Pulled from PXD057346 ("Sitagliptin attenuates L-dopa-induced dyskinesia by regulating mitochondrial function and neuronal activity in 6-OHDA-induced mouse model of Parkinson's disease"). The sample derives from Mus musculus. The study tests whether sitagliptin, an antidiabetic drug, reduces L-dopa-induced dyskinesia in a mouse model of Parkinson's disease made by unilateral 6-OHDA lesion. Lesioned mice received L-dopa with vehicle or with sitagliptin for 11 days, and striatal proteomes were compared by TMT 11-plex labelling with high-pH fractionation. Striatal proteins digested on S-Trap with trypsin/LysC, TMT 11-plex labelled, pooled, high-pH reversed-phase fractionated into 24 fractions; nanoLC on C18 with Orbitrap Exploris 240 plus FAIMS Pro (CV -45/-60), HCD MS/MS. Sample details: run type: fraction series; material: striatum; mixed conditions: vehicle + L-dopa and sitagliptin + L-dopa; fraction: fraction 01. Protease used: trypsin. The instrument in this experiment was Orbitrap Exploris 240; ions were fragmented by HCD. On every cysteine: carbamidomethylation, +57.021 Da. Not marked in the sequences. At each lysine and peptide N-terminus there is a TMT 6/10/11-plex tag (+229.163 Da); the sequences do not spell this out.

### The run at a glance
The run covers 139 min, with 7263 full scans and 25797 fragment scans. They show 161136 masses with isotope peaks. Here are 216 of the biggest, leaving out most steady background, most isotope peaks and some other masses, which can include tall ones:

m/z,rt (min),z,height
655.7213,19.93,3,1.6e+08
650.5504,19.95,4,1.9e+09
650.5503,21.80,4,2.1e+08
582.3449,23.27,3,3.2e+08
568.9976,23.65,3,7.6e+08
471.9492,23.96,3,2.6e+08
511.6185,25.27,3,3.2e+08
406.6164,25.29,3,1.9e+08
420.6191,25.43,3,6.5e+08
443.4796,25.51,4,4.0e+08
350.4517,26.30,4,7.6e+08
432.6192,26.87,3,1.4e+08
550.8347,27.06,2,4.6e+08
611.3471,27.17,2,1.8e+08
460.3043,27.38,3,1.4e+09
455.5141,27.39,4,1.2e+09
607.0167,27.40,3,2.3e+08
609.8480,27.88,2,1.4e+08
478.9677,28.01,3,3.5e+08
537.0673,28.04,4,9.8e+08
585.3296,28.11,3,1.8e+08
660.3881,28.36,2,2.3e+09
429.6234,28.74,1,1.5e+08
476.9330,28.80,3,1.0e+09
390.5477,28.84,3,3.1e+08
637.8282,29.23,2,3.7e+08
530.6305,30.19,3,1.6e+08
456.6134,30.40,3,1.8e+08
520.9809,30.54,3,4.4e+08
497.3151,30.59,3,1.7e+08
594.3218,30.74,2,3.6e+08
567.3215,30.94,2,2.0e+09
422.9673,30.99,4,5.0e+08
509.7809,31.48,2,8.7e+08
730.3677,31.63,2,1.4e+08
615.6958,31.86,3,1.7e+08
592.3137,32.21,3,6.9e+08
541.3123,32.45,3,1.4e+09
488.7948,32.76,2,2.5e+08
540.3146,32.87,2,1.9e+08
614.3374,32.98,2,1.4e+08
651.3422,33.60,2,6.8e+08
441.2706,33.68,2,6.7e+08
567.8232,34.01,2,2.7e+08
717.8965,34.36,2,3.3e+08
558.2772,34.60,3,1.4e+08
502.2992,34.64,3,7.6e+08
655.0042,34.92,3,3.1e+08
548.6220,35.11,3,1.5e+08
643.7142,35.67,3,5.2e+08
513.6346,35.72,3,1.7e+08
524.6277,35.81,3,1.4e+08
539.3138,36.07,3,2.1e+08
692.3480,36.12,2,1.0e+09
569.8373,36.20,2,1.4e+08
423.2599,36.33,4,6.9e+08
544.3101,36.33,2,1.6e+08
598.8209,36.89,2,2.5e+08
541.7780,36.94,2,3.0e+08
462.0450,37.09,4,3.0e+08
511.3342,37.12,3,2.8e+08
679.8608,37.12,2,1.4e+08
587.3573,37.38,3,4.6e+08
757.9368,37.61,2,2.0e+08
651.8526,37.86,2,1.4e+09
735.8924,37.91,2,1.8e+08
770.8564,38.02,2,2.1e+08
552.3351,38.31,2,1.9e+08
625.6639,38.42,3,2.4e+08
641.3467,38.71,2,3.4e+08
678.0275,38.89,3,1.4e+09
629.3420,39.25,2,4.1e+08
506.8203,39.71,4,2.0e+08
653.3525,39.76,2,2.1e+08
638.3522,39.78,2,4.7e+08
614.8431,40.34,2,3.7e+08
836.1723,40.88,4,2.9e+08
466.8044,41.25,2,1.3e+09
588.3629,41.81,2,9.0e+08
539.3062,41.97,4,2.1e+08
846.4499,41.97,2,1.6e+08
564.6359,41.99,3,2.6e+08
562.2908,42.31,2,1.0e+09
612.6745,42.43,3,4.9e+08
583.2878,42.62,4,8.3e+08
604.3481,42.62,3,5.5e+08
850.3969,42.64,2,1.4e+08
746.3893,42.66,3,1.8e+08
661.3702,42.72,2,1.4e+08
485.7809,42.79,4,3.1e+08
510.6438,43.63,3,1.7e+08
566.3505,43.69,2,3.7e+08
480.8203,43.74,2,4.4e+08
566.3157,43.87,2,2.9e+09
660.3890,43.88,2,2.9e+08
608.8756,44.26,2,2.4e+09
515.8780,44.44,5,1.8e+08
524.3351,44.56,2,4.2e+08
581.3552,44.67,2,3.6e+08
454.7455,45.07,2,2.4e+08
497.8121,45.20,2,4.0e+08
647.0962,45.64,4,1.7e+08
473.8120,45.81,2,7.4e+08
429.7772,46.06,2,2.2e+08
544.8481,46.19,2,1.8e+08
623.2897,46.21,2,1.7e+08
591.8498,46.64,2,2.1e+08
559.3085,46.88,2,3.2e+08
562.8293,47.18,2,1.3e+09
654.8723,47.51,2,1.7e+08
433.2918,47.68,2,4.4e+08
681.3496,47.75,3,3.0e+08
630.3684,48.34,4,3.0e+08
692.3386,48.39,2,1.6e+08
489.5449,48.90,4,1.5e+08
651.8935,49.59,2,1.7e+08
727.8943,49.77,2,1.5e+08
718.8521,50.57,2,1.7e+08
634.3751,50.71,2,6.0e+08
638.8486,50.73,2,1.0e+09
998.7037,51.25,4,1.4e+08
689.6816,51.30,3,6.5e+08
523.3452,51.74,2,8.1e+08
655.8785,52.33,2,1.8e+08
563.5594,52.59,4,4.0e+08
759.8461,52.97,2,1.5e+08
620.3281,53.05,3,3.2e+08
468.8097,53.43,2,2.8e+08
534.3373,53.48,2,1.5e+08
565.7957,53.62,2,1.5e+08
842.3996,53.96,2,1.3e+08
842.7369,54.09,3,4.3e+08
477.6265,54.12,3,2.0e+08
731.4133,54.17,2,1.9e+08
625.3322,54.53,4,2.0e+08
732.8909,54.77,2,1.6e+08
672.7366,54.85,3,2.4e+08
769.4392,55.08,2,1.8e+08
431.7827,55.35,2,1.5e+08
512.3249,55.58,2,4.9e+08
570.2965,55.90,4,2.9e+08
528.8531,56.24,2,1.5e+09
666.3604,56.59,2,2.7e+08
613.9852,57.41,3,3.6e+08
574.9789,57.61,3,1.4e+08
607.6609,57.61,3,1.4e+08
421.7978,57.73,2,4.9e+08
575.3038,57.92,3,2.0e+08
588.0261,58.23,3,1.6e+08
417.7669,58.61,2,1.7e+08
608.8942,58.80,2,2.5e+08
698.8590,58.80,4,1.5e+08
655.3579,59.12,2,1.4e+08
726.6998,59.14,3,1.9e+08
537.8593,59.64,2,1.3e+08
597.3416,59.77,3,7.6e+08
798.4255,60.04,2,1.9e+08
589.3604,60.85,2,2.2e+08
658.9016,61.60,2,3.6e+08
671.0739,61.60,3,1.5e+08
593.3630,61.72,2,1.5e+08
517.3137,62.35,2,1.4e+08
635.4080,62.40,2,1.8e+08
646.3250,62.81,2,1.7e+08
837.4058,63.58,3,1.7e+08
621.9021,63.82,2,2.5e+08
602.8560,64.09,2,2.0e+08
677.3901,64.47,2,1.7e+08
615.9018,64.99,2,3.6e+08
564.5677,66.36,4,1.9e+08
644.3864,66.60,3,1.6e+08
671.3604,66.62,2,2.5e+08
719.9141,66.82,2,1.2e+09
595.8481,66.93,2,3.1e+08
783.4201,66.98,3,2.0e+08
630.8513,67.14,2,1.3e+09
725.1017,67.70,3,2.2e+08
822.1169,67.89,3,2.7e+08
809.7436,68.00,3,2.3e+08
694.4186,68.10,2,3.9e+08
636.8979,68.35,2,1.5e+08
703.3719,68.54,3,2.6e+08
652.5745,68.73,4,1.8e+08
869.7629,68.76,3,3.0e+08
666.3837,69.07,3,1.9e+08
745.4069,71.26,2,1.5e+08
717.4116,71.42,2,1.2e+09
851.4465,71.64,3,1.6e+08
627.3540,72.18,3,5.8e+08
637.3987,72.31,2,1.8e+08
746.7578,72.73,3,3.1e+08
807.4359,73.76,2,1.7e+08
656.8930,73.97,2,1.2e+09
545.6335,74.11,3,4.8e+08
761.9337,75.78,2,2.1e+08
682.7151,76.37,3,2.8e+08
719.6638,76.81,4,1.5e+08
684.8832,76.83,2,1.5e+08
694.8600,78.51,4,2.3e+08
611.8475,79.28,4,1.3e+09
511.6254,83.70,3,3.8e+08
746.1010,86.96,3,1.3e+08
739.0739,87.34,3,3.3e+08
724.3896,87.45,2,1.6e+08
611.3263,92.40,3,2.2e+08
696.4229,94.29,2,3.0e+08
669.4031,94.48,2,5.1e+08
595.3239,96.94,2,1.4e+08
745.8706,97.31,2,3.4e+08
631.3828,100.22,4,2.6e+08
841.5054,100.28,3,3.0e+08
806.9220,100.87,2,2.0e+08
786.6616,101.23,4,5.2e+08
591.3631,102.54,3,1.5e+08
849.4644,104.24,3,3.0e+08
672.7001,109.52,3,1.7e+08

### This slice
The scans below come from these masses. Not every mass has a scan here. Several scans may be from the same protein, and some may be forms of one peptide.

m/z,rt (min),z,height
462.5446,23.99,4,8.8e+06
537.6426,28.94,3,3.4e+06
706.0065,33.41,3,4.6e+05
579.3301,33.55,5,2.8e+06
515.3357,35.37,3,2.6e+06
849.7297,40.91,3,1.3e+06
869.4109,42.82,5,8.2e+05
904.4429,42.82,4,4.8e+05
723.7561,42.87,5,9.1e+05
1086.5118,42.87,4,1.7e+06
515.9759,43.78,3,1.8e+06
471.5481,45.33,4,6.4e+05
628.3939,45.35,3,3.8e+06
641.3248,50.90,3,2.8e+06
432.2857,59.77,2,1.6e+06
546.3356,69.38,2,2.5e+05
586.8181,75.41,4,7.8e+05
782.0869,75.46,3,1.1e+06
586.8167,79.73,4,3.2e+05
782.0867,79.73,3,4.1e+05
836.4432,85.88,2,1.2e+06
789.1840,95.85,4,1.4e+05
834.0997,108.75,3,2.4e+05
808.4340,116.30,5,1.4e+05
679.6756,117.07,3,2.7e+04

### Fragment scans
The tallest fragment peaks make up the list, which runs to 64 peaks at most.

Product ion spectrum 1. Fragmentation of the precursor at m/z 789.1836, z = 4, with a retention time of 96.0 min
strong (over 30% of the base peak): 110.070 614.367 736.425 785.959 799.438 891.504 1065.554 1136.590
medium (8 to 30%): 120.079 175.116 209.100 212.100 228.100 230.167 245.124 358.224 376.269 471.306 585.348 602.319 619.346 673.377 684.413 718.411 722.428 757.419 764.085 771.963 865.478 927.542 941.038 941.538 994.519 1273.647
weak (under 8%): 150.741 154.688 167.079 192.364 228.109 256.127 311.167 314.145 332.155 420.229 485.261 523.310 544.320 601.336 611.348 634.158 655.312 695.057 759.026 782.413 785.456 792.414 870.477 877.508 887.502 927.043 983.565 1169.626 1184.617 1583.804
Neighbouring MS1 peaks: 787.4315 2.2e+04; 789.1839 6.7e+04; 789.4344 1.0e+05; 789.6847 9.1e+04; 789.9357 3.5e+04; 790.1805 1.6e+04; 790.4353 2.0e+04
Possible identities:
- QLNVN(deam)AKPFVPNVHAAEFVPSFLR [0.99]
Annotated peaks: 110.070: imm. H, 120.079: imm. F, 175.116: y(1), 209.100: internal-HA, 212.100: internal-PN, 230.167: cleaved tag, 245.124: internal-PF, 311.167: internal-VPN, 314.145: internal-PSF-H2O, 332.155: internal-PSF, 358.224: b(1), 471.306: b(2), 544.320: internal-N(deam)AK, 585.348: b(3), 601.336: y(5)-H2O, 602.319: y(5)-NH3, 614.367: b(7)++, 619.346: y(5), 673.377: b(14)+++, 684.413: b(4), 718.411: y(6), 736.425: b(9)++, 782.413: b(5)-NH3, 785.959: b(10)++, 792.414: y(14)++, 799.438: b(5), 865.478: y(7), 870.477: b(6), 891.504: b(12)++, 941.038: b(13)++, 941.538: b(13)++ isotope, 994.519: y(8), 1065.554: y(9), 1136.590: y(10), 1169.626: y(19)-NH3++, 1273.647: y(11), 1583.804: y(14)

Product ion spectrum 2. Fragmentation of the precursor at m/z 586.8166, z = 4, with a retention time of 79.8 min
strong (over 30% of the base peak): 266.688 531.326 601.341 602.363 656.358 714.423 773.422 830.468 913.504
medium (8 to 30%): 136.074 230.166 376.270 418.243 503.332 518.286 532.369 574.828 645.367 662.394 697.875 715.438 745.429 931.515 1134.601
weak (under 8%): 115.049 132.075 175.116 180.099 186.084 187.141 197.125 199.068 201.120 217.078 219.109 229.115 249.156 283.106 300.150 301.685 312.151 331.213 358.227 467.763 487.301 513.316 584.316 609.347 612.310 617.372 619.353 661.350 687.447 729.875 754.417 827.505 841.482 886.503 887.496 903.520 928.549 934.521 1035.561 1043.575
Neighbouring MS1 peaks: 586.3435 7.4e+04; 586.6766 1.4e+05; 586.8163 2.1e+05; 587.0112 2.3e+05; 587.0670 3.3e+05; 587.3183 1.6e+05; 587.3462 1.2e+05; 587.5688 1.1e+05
Possible identities:
- STIGGQIM(ox)YLTGMVDKR [0.99]
Annotated peaks: 136.074: imm. Y, 175.116: y(1), 230.166: cleaved tag, 266.688: y(2)++, 418.243: b(2), 467.763: y(6)++, 503.332: a(3), 513.316: b(3)-H2O, 518.286: y(7)++, 531.326: b(3), 532.369: y(2), 574.828: y(8)++, 617.372: a(5), 645.367: b(5), 656.358: y(9)++, 697.875: y(10)-CH4SO++, 729.875: y(10)++, 745.429: a(6), 773.422: b(6), 886.503: b(7), 934.521: y(6), 1035.561: y(7)

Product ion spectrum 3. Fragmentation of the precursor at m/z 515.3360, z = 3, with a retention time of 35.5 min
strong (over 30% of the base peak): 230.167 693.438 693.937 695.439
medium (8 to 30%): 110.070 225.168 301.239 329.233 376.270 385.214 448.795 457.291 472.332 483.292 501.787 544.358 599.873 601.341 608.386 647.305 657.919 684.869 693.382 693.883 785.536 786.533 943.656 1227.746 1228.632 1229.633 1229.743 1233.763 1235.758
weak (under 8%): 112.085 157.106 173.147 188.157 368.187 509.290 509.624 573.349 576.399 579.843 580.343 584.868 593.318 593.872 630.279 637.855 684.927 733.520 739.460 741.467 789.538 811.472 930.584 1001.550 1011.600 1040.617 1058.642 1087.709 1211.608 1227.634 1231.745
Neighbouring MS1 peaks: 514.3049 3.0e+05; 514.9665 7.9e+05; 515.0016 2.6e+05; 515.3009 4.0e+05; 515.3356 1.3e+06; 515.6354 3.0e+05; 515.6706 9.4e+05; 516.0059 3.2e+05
Possible identities:
- VQGSPLKK [0.98]
Annotated peaks: 230.167: cleaved tag, 301.239: a(1), 329.233: b(1), 376.270: y(1), 457.291: b(2), 472.332: y(4)++, 544.358: y(6)++, 573.349: a(4), 584.868: b(7)++, 599.873: y(7)-NH3++, 601.341: b(4), 608.386: y(7)++, 733.520: y(2), 811.472: b(6), 943.656: y(4), 1087.709: y(6)

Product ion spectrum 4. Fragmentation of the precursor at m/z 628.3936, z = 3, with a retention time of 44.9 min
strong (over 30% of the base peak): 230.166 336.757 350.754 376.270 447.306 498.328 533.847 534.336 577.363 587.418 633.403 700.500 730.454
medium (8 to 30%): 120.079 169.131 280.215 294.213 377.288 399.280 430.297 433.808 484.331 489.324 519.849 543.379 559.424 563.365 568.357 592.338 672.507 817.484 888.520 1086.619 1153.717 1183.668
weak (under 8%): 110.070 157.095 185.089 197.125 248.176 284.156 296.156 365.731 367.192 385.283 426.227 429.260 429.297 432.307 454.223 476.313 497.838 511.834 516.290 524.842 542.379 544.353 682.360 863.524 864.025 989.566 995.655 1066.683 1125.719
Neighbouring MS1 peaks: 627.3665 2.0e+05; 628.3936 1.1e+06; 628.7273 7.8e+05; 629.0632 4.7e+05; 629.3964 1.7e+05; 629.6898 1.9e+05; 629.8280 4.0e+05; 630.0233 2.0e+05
Possible identities:
- KLPPTASPVSAK [0.99]
Annotated peaks: 157.095: internal-SP-CO, 169.131: internal-PV-CO, 185.089: internal-SP, 197.125: internal-PV, 230.166: cleaved tag, 284.156: internal-SPV, 294.213: b(1)++, 296.156: internal-PPT, 350.754: b(2)++, 365.731: y(5)++, 367.192: internal-PPTA, 376.270: y(1), 399.280: b(3)++, 429.297: y(2)-H2O, 447.306: y(2), 454.223: internal-PPTAS, 489.324: b(5)-H2O++, 498.328: b(5)++, 524.842: b(6)-H2O++, 533.847: b(6)++, 534.336: y(3), 559.424: a(1), 568.357: b(7)-H2O++, 577.363: b(7)++, 587.418: b(1), 592.338: y(10)++, 633.403: y(4), 672.507: a(2), 700.500: b(2), 730.454: y(5), 817.484: y(6), 888.520: y(7), 989.566: y(8), 995.655: b(5), 1066.683: b(6), 1086.619: y(9), 1125.719: a(7), 1153.717: b(7), 1183.668: y(10)

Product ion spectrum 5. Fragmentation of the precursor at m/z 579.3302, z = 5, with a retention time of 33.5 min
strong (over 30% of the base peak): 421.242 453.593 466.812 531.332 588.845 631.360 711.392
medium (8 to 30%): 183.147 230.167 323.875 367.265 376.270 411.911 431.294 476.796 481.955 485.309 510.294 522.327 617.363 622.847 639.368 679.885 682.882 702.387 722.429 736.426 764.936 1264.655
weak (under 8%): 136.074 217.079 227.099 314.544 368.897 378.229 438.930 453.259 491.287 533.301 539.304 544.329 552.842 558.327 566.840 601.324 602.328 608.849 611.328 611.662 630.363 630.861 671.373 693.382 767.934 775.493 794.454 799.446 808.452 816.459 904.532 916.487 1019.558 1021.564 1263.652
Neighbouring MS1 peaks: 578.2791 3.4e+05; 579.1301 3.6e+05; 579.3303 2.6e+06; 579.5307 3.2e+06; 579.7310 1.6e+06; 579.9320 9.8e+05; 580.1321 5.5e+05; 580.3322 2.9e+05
Possible identities:
- RKPEYEPIGSTDEAQKK [0.99]
Annotated peaks: 136.074: imm. Y, 217.079: internal-TD, 227.099: internal-PE, 230.167: cleaved tag, 323.875: b(4)+++, 367.265: y(2)++, 376.270: y(1), 378.229: b(5)+++, 421.242: b(6)+++, 431.294: y(3)++, 453.593: b(7)+++, 466.812: y(4)++, 476.796: b(4)-NH3++, 485.309: b(4)++, 491.287: b(8)+++, 510.294: b(9)+++, 522.327: y(5)-H2O++, 531.332: y(5)++, 539.304: b(10)+++, 558.327: b(5)-NH3++, 566.840: b(5)++, 588.845: y(6)++, 611.328: b(12)+++, 611.662: b(12)+++ isotope, 622.847: b(6)-NH3++, 630.363: y(7)-H2O++, 630.861: y(7)-NH3++, 631.360: b(6)++, 639.368: y(7)++, 671.373: b(7)-NH3++, 679.885: b(7)++, 682.882: y(8)++, 702.387: y(9)-H2O++, 711.392: y(9)++, 736.426: b(8)++, 764.936: b(9)++, 767.934: y(10)++, 799.446: b(10)-H2O++, 808.452: b(10)++, 816.459: y(11)++, 916.487: b(12)++

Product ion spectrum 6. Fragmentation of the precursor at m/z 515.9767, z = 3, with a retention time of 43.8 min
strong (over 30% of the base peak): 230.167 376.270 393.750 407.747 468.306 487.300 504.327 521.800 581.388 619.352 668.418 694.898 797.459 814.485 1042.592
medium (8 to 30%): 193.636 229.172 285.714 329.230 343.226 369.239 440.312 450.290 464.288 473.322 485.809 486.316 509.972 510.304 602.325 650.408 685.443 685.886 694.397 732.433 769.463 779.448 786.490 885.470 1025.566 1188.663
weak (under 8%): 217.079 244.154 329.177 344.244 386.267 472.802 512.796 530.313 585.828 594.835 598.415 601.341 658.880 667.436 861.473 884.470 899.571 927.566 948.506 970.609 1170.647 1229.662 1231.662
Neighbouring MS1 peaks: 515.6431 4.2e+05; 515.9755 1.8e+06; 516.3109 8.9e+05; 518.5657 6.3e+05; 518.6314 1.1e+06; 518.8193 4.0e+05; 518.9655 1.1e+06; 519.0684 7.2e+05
Possible identities:
- RVLSELDQK [0.99]
Annotated peaks: 193.636: b(1)++, 217.079: internal-SE, 230.167: cleaved tag, 244.154: y(2)-NH3++, 343.226: b(4)++, 376.270: y(1), 386.267: b(1), 407.747: b(5)++, 464.288: b(6)++, 468.306: b(2)-NH3, 486.316: y(2)-H2O, 487.300: y(2)-NH3, 504.327: y(2), 509.972: p-H2O+++, 510.304: p-NH3+++, 512.796: b(7)-H2O++, 521.800: b(7)++, 581.388: b(3)-NH3, 585.828: b(8)++, 598.415: b(3), 601.341: y(3)-H2O, 602.325: y(3)-NH3, 619.352: y(3), 667.436: b(4)-H2O, 668.418: b(4)-NH3, 685.443: b(4), 732.433: y(4), 786.490: a(5), 797.459: b(5)-NH3, 814.485: b(5), 861.473: y(5), 899.571: a(6), 927.566: b(6), 948.506: y(6), 1025.566: b(7)-NH3, 1042.592: b(7), 1170.647: b(8)

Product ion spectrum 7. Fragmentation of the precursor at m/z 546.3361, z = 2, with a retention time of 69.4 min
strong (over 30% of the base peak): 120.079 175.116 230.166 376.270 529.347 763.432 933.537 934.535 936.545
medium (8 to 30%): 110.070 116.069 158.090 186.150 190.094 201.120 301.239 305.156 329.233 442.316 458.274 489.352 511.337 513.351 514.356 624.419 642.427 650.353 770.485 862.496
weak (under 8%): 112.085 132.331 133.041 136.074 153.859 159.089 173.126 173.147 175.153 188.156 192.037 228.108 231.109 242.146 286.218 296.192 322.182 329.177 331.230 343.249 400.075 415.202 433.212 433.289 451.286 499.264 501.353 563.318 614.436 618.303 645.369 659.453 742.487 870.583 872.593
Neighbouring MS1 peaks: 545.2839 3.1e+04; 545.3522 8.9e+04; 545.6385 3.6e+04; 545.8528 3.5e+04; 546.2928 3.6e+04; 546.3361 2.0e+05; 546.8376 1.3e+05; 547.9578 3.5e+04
Possible identities:
- VLSLQFR [0.99]
Annotated peaks: 112.085: imm. R-NH3, 120.079: imm. F, 158.090: y(1)-NH3, 173.126: internal-LS-CO, 175.116: y(1), 201.120: internal-LS, 230.166: cleaved tag, 242.146: internal-LQ, 301.239: a(1), 305.156: y(2)-NH3, 322.182: y(2), 329.177: internal-SLQ, 329.233: b(1), 433.212: y(3)-NH3, 442.316: b(2), 501.353: a(3), 511.337: b(3)-H2O, 529.347: b(3), 563.318: y(4), 614.436: a(4), 624.419: b(4)-H2O, 642.427: b(4), 650.353: y(5), 742.487: a(5), 763.432: y(6), 770.485: b(5)

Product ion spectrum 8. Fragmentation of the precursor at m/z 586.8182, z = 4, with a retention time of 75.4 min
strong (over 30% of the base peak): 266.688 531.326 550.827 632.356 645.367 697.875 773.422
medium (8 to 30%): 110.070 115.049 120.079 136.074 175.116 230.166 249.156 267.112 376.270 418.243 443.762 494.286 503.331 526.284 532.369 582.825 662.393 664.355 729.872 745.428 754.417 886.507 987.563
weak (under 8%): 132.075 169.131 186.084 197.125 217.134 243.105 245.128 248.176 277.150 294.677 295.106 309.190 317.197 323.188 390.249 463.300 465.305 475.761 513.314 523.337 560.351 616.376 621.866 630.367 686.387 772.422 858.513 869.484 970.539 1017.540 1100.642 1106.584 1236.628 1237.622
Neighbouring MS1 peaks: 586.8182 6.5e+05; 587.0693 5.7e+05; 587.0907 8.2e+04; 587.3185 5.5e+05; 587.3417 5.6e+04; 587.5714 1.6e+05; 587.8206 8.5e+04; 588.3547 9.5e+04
The same precursor as scan 2, but 4 min earlier. A modification may sit on another residue here, which would move the fragments between the two sites. Recurring here: scan 2's b(3), b(5), b(6), b(7), y(1), y(2), y(2)++ and y(10)++.
Possible identities:
- STIGGQIMYLTGM(ox)VDKR [0.99]
Annotated peaks: 115.049: internal-GG, 136.074: imm. Y, 175.116: y(1), 186.084: internal-GQ, 217.134: internal-IM-CO, 230.166: cleaved tag, 243.105: internal-GGQ, 245.128: internal-IM, 249.156: internal-YL-CO, 266.688: y(2)++, 267.112: internal-MY-CO, 277.150: internal-YL, 295.106: internal-MY, 317.197: b(1), 390.249: a(2), 418.243: b(2), 443.762: y(6)-CH4SO++, 475.761: y(6)++, 494.286: y(7)-CH4SO++, 503.331: a(3), 513.314: b(3)-H2O, 526.284: y(7)++, 531.326: b(3), 532.369: y(2), 550.827: y(8)-CH4SO++, 582.825: y(8)++, 630.367: y(3)-NH3, 632.356: y(9)-CH4SO++, 645.367: b(5), 664.355: y(9)++, 697.875: y(10)-CH4SO++, 729.872: y(10)++, 745.428: a(6), 773.422: b(6), 858.513: a(7), 869.484: b(7)-NH3, 886.507: b(7), 987.563: y(7)-CH4SO, 1017.540: b(8), 1100.642: y(8)-CH4SO

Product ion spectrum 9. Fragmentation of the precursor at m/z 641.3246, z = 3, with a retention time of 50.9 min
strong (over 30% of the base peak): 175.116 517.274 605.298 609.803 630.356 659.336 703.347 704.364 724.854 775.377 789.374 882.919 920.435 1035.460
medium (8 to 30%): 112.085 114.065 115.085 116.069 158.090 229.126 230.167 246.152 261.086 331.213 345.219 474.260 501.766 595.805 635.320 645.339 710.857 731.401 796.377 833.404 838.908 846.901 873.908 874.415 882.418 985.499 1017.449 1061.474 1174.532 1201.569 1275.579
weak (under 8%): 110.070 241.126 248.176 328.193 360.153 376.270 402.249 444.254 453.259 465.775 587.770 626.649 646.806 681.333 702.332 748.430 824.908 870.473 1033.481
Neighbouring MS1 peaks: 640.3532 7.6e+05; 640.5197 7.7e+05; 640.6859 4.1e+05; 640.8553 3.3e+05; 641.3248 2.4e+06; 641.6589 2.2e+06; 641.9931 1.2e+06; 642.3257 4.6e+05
Possible identities:
- TADLTRDSEVMEVAR [0.99]
Annotated peaks: 112.085: imm. R-NH3, 158.090: y(1)-NH3, 175.116: y(1), 229.126: y(2)-NH3, 230.167: cleaved tag, 246.152: y(2), 261.086: internal-ME, 328.193: y(3)-NH3, 331.213: b(1), 345.219: y(3), 360.153: internal-EVM, 402.249: b(2), 444.254: b(6)++, 474.260: y(4), 501.766: b(7)++, 517.274: b(3), 587.770: y(10)-NH3++, 605.298: y(5), 609.803: b(9)++, 630.356: b(4), 635.320: p-H2O+++, 646.806: y(11)++, 659.336: b(10)++, 703.347: y(12)++, 704.364: y(6), 724.854: b(11)++, 731.401: b(5), 789.374: b(12)++, 796.377: y(14)++, 833.404: y(7), 838.908: b(13)++, 870.473: b(6)-NH3, 920.435: y(8), 985.499: b(7)-NH3, 1017.449: y(9)-H2O, 1035.460: y(9), 1174.532: y(10)-NH3, 1201.569: b(9)-NH3, 1275.579: y(11)-NH3

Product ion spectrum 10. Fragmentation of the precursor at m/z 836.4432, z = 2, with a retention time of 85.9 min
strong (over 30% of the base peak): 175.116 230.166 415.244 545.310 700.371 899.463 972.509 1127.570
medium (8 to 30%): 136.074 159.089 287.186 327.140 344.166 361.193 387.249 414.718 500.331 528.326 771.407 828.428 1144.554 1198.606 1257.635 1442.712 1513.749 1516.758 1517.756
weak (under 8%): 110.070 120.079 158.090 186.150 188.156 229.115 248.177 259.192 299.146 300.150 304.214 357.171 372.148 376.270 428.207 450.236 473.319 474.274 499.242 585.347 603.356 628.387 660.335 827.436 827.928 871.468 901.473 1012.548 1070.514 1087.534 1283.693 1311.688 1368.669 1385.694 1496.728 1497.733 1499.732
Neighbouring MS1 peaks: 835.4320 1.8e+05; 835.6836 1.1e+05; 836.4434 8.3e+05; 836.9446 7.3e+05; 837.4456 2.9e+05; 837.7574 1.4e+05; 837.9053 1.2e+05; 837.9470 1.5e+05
Possible identities:
- GQLGDAGALDAIWR [0.99]
Annotated peaks: 158.090: y(1)-NH3, 159.089: imm. W, 175.116: y(1), 229.115: internal-LD, 230.166: cleaved tag, 259.192: a(1), 287.186: b(1), 300.150: internal-ALD, 344.166: y(2)-NH3, 357.171: internal-LGDA, 361.193: y(2), 387.249: a(2), 415.244: b(2), 474.274: y(3), 500.331: a(3), 528.326: b(3), 545.310: y(4), 585.347: b(4), 660.335: y(5), 700.371: b(5), 771.407: b(6), 827.436: p-H2O++, 827.928: p-NH3++, 828.428: b(7), 871.468: a(8), 899.463: b(8), 901.473: y(8), 972.509: y(9), 1012.548: b(9), 1070.514: y(10)-NH3, 1087.534: y(10), 1127.570: b(10), 1144.554: y(11), 1198.606: b(11), 1257.635: y(12), 1283.693: a(12), 1311.688: b(12), 1368.669: y(13)-NH3, 1385.694: y(13)

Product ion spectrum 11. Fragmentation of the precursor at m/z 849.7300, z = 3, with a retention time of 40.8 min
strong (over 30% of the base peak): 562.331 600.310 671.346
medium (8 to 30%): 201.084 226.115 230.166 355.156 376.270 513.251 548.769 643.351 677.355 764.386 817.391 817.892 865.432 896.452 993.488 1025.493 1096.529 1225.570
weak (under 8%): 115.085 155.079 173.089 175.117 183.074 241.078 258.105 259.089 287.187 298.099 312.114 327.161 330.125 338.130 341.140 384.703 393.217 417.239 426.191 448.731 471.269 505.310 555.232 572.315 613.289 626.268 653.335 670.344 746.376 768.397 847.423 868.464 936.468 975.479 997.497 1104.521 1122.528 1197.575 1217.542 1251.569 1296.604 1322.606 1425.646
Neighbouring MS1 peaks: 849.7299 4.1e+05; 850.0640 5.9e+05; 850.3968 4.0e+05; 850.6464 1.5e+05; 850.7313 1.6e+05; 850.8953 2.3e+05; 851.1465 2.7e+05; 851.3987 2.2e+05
Possible identities:
- GPSEAPQEAEAEEGATSDGEK [0.99]
Annotated peaks: 155.079: internal-AT-H2O, 173.089: internal-AT, 183.074: internal-EA-H2O, 201.084: internal-EA, 226.115: internal-PQ, 230.166: cleaved tag, 241.078: internal-EE-H2O, 258.105: internal-QE, 259.089: internal-EE, 287.187: b(1), 312.114: internal-EAE-H2O, 330.125: internal-EAE, 355.156: internal-PQE, 376.270: y(1), 426.191: internal-EAPQ, 471.269: b(3), 505.310: y(2), 555.232: internal-PQEAE, 562.331: y(3), 572.315: a(4), 600.310: b(4), 626.268: internal-PQEAEA, 643.351: a(5), 653.335: b(5)-H2O, 671.346: b(5), 677.355: y(4), 746.376: y(5)-H2O, 764.386: y(5), 768.397: b(6), 847.423: y(6)-H2O, 865.432: y(6), 868.464: a(7), 896.452: b(7), 936.468: y(7), 975.479: y(8)-H2O, 993.488: y(8), 997.497: a(8), 1025.493: b(8), 1096.529: b(9), 1104.521: y(9)-H2O, 1122.528: y(9), 1197.575: a(10), 1225.570: b(10), 1251.569: y(10), 1296.604: b(11), 1322.606: y(11), 1425.646: b(12)

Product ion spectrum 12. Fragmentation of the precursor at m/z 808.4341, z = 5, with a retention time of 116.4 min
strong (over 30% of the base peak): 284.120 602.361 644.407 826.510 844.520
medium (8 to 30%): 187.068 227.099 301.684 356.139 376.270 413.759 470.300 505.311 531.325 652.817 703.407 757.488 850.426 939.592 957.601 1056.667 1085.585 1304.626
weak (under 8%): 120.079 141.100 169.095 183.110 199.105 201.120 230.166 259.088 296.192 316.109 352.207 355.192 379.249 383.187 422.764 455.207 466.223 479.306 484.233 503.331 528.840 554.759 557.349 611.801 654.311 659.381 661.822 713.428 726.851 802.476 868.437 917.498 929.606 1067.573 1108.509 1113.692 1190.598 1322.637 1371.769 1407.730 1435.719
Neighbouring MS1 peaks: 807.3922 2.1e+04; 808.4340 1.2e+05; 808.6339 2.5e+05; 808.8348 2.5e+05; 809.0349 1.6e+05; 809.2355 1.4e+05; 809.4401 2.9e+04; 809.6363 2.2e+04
Possible identities:
- TSLILSLVGEEFPEEVPARAEEITIPADVTPEK [0.90]
Annotated peaks: 120.079: imm. F, 141.100: internal-PA-CO, 169.095: internal-PA, 183.110: internal-SL-H2O, 187.068: internal-GE, 199.105: internal-TP, 201.120: internal-SL, 227.099: internal-PE, 230.166: cleaved tag, 259.088: internal-EE, 284.120: internal-PAD, 301.684: y(3)++, 316.109: internal-GEE, 352.207: y(4)++, 356.139: internal-PEE, 376.270: y(1), 383.187: internal-PADV, 455.207: internal-PEEV, 484.233: internal-PADVT, 503.331: a(3), 505.311: y(2), 531.325: b(3), 602.361: y(3), 644.407: b(4), 654.311: internal-PARAEE, 703.407: y(4), 757.488: b(5), 802.476: y(5), 826.510: b(6)-H2O, 844.520: b(6), 917.498: y(6), 929.606: a(7), 939.592: b(7)-H2O, 957.601: b(7), 1056.667: b(8), 1067.573: y(8)-H2O, 1085.585: y(8), 1113.692: b(9), 1371.769: b(11)

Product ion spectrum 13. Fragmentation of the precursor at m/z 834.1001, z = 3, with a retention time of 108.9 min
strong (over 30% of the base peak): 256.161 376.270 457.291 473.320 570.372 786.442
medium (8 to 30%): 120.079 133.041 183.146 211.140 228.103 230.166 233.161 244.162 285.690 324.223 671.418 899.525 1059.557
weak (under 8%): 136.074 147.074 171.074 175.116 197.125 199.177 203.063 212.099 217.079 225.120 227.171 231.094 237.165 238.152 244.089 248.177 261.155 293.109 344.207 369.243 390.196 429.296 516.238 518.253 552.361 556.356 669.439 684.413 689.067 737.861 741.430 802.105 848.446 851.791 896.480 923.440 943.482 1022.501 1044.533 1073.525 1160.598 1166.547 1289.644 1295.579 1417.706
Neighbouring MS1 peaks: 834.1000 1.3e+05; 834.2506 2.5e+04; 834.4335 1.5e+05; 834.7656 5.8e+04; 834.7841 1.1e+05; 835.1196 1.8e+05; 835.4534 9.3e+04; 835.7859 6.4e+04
Possible identities:
- LNETELTDLEAQQESPPK [0.40]
- other [0.60]
Annotated peaks: 217.079: internal-TD, 230.166: cleaved tag, 231.094: internal-ET, 237.165: y(2)++, 244.089: internal-NE, 285.690: y(3)++, 376.270: y(1), 429.296: a(2), 457.291: b(2), 473.320: y(2), 552.361: y(3)-H2O, 570.372: y(3), 786.442: y(5), 1022.501: y(16)++

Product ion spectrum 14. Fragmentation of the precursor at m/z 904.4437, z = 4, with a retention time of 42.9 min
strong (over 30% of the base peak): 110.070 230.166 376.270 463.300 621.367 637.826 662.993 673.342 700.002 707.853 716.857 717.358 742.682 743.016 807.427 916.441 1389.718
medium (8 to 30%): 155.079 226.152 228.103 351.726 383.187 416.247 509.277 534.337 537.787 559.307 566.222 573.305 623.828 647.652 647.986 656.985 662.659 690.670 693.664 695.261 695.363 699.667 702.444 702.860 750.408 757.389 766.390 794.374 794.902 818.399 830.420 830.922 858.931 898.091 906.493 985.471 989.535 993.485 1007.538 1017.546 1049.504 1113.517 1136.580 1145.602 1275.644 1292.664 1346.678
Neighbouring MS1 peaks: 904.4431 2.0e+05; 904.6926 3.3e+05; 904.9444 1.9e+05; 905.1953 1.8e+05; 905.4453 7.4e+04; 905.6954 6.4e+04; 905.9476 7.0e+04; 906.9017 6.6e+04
Possible identities:
- KDEGEGAEASVGAGDHQEPGVETVGESASK [0.99]
Annotated peaks: 110.070: imm. H, 155.079: internal-PG, 230.166: cleaved tag, 351.726: b(2)++, 376.270: y(1), 383.187: internal-EPGV, 416.247: b(3)++, 463.300: y(2), 509.277: b(5)++, 534.337: y(3), 537.787: b(6)++, 573.305: b(7)++, 621.367: y(4), 637.826: b(8)++, 656.985: b(16)+++, 673.342: b(9)++, 695.363: y(12)++, 699.667: b(17)+++, 700.002: b(17)+++ isotope, 702.444: b(2), 707.853: b(10)-H2O++, 716.857: b(10)++, 717.358: b(10)++ isotope, 742.682: b(18)+++, 743.016: b(18)+++ isotope, 750.408: y(5), 757.389: b(11)-H2O++, 766.390: b(11)++, 794.902: b(12)++, 807.427: y(6), 830.420: b(13)++, 858.931: b(14)++, 906.493: y(7), 916.441: b(15)++, 989.535: y(8)-H2O, 1007.538: y(8), 1017.546: b(5), 1113.517: b(18)++, 1136.580: y(9), 1145.602: b(7), 1275.644: y(11)-NH3, 1292.664: y(11), 1389.718: y(12)

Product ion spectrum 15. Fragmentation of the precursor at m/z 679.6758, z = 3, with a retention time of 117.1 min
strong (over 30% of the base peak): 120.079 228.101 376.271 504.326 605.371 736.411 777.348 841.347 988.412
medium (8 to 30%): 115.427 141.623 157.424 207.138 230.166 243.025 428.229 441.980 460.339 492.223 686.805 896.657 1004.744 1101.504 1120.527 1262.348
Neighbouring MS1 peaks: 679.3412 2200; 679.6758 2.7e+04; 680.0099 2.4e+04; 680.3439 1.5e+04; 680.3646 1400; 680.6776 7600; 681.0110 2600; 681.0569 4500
Possible identities:
- M(ox)N(deam)FSDFLTVMTQK [0.99]
Annotated peaks: 120.079: imm. F, 230.166: cleaved tag, 376.271: y(1), 428.229: b(2)-CH4SO, 492.223: b(2), 504.326: y(2), 605.371: y(3), 736.411: y(4), 777.348: b(5)-CH4SO, 841.347: b(5), 988.412: b(6), 1101.504: b(7)

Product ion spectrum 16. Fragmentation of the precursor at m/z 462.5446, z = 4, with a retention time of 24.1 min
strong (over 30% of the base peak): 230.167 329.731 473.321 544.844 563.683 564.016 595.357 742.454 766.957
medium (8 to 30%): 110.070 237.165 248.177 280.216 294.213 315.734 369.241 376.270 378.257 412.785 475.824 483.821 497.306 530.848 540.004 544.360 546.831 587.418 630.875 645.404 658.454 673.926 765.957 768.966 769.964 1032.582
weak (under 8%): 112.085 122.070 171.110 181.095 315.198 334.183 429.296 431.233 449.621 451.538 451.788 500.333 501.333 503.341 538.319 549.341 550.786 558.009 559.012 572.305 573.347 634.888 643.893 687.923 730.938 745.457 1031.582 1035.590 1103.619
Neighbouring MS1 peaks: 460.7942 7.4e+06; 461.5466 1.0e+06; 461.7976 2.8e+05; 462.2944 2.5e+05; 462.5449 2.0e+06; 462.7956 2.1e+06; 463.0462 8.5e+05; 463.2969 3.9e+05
Possible identities:
- KAPPPRPTAPK [0.99]
Annotated peaks: 112.085: imm. R-NH3, 230.167: cleaved tag, 237.165: y(2)++, 294.213: b(1)++, 329.731: b(2)++, 369.241: b(6)+++, 376.270: y(1), 378.257: b(3)++, 473.321: y(2), 538.319: y(8)-NH3++, 544.360: y(3), 544.844: b(6)-NH3++, 546.831: y(8)++, 587.418: b(1), 595.357: y(9)++, 630.875: y(10)++, 643.893: b(8)-NH3++, 645.404: y(4), 658.454: b(2), 687.923: b(9)++, 742.454: y(5)

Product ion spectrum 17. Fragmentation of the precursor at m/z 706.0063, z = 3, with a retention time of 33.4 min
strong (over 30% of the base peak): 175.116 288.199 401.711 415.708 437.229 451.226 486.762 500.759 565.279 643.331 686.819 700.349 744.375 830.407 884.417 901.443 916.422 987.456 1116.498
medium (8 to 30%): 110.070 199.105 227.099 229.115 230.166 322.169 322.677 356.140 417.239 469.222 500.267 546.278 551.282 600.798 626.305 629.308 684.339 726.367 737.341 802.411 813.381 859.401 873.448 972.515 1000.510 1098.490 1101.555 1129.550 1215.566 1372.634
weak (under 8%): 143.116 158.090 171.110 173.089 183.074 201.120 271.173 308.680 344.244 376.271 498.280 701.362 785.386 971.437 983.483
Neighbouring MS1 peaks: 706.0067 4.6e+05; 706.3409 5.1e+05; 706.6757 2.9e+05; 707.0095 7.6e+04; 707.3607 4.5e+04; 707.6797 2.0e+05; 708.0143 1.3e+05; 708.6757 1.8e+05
Possible identities:
- REEGEAVEAGDTPEELR [0.99]
Annotated peaks: 143.116: internal-AV-CO, 158.090: y(1)-NH3, 171.110: internal-AV, 175.116: y(1), 199.105: internal-TP, 201.120: internal-VE-CO, 227.099: internal-PE, 229.115: internal-VE, 230.166: cleaved tag, 271.173: y(2)-NH3, 288.199: y(2), 322.169: y(5)++, 322.677: b(3)++, 356.140: internal-PEE, 415.708: b(5)++, 417.239: y(3), 451.226: b(6)++, 469.222: internal-PEEL, 498.280: b(2)-NH3, 500.759: b(7)++, 546.278: y(4), 565.279: b(8)++, 600.798: b(9)++, 626.305: y(5)-NH3, 629.308: b(10)++, 643.331: y(5), 684.339: b(4)-NH3, 686.819: b(11)++, 701.362: b(4), 726.367: y(6)-H2O, 737.341: b(12)++, 744.375: y(6), 802.411: a(5), 813.381: b(5)-NH3, 830.407: b(5), 859.401: y(7), 873.448: a(6), 884.417: b(6)-NH3, 901.443: b(6), 916.422: y(8), 972.515: a(7), 983.483: b(7)-NH3, 987.456: y(9), 1000.510: b(7), 1098.490: y(10)-H2O, 1101.555: a(8), 1116.498: y(10), 1129.550: b(8), 1215.566: y(11), 1372.634: b(11)

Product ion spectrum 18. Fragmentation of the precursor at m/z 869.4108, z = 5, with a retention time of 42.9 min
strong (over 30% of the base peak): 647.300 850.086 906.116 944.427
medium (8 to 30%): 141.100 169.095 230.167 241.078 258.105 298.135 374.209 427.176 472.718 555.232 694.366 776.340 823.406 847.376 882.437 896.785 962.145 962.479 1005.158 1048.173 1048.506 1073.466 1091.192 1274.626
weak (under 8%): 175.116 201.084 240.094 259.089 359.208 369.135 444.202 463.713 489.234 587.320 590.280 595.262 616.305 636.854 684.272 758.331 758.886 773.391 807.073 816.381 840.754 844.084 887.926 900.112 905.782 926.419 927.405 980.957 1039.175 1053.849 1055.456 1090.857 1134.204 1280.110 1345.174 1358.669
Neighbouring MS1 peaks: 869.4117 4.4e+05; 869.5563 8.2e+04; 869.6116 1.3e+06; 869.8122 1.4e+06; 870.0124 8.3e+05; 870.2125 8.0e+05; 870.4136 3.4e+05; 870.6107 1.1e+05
Possible identities:
- EQEAEKVDEEEGEKTEPAPAEEQEPAEGTDQAR [0.99]
Annotated peaks: 141.100: internal-PA-CO, 169.095: internal-PA, 175.116: y(1), 201.084: internal-EA, 230.167: cleaved tag, 240.094: internal-QE-H2O, 241.078: internal-EE-H2O, 258.105: internal-QE, 259.089: internal-EE, 298.135: internal-EPA, 359.208: b(1), 374.209: y(3), 427.176: internal-PAEE, 463.713: y(9)-H2O++, 472.718: y(9)++, 489.234: y(4), 555.232: internal-PAEEQ, 587.320: b(6)++, 590.280: y(5), 595.262: internal-PAPAEE, 616.305: b(3), 636.854: b(7)++, 647.300: y(6), 684.272: internal-PAEEQE, 694.366: b(8)++, 758.331: y(7)-H2O, 758.886: b(9)++, 773.391: b(14)+++, 776.340: y(7), 807.073: b(15)+++, 816.381: b(5), 823.406: b(10)++, 847.376: y(8), 850.086: b(16)+++, 882.437: b(17)+++, 887.926: b(11)++, 906.116: b(18)+++, 926.419: y(9)-H2O, 927.405: y(9)-NH3, 944.427: y(9), 962.145: b(20)+++, 962.479: b(20)+++ isotope, 980.957: b(13)++, 1005.158: b(21)+++, 1048.173: b(22)+++, 1048.506: b(22)+++ isotope, 1055.456: y(10)-H2O, 1073.466: y(10), 1090.857: b(23)+++, 1091.192: b(23)+++ isotope, 1274.626: b(16)++, 1358.669: b(18)++

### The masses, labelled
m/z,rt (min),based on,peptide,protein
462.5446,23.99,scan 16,KAPPPRPTAPK,Ptpn23
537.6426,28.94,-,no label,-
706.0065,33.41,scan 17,REEGEAVEAGDTPEELR,Ptpn23
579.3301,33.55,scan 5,RKPEYEPIGSTDEAQKK,Arfgap3
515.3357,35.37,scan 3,VQGSPLKK,Akap12
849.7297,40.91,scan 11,GPSEAPQEAEAEEGATSDGEK,Akap12
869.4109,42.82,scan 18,EQEAEKVDEEEGEKTEPAPAEEQEPAEGTDQAR,Akap12
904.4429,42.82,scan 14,KDEGEGAEASVGAGDHQEPGVETVGESASK,Akap12
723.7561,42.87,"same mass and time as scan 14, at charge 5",KDEGEGAEASVGAGDHQEPGVETVGESASK,Akap12
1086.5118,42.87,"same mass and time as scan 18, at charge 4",EQEAEKVDEEEGEKTEPAPAEEQEPAEGTDQAR,Akap12
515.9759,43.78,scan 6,RVLSELDQK,Ptpn23
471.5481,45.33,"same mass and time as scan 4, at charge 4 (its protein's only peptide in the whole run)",KLPPTASPVSAK,Hdac6 (rests on one peptide)
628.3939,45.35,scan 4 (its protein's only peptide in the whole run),KLPPTASPVSAK,Hdac6 (rests on one peptide)
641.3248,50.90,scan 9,TADLTRDSEVMEVAR,Akap12
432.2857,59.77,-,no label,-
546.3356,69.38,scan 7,VLSLQFR,Ptpn23
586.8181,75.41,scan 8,STIGGQIMYLTGM(ox)VDKR,Gspt1
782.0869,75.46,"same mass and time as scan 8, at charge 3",STIGGQIMYLTGM(ox)VDKR,Gspt1
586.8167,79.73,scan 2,STIGGQIM(ox)YLTGMVDKR,Gspt1
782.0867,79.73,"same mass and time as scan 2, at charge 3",STIGGQIM(ox)YLTGMVDKR,Gspt1
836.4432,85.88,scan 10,GQLGDAGALDAIWR,Ptpn23
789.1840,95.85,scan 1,QLNVN(deam)AKPFVPNVHAAEFVPSFLR,Gspt1
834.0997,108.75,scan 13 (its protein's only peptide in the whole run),LNETELTDLEAQQESPPK (only a guess),"Slc39a10, if the peptide is right (rests on one peptide)"
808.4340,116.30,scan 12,TSLILSLVGEEFPEEVPARAEEITIPADVTPEK,Rhot2
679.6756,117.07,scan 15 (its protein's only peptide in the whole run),M(ox)N(deam)FSDFLTVMTQK,Cetn2 (rests on one peptide)

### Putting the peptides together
- Scans 1, 2 and 8: 2 peptides of Eukaryotic peptide chain release factor GTP-binding subunit ERF3A (Gspt1, Q8R050). These scans cover residues 68-91 and 225-241 of its 636 residues.
- Scans 3, 9, 11, 14 and 18: 5 peptides of A-kinase anchor protein 12 (Akap12, Q9WTQ5). These scans cover residues 185-214, 316-348, 495-502, 568-588 and 1265-1279 of its 1684 residues.
- Scans 6, 7, 10, 16 and 17: 5 peptides of Tyrosine-protein phosphatase non-receptor type 23 (Ptpn23, Q6PB44). These scans cover residues 644-652, 717-727, 733-749, 1239-1252 and 1389-1395 of its 1692 residues.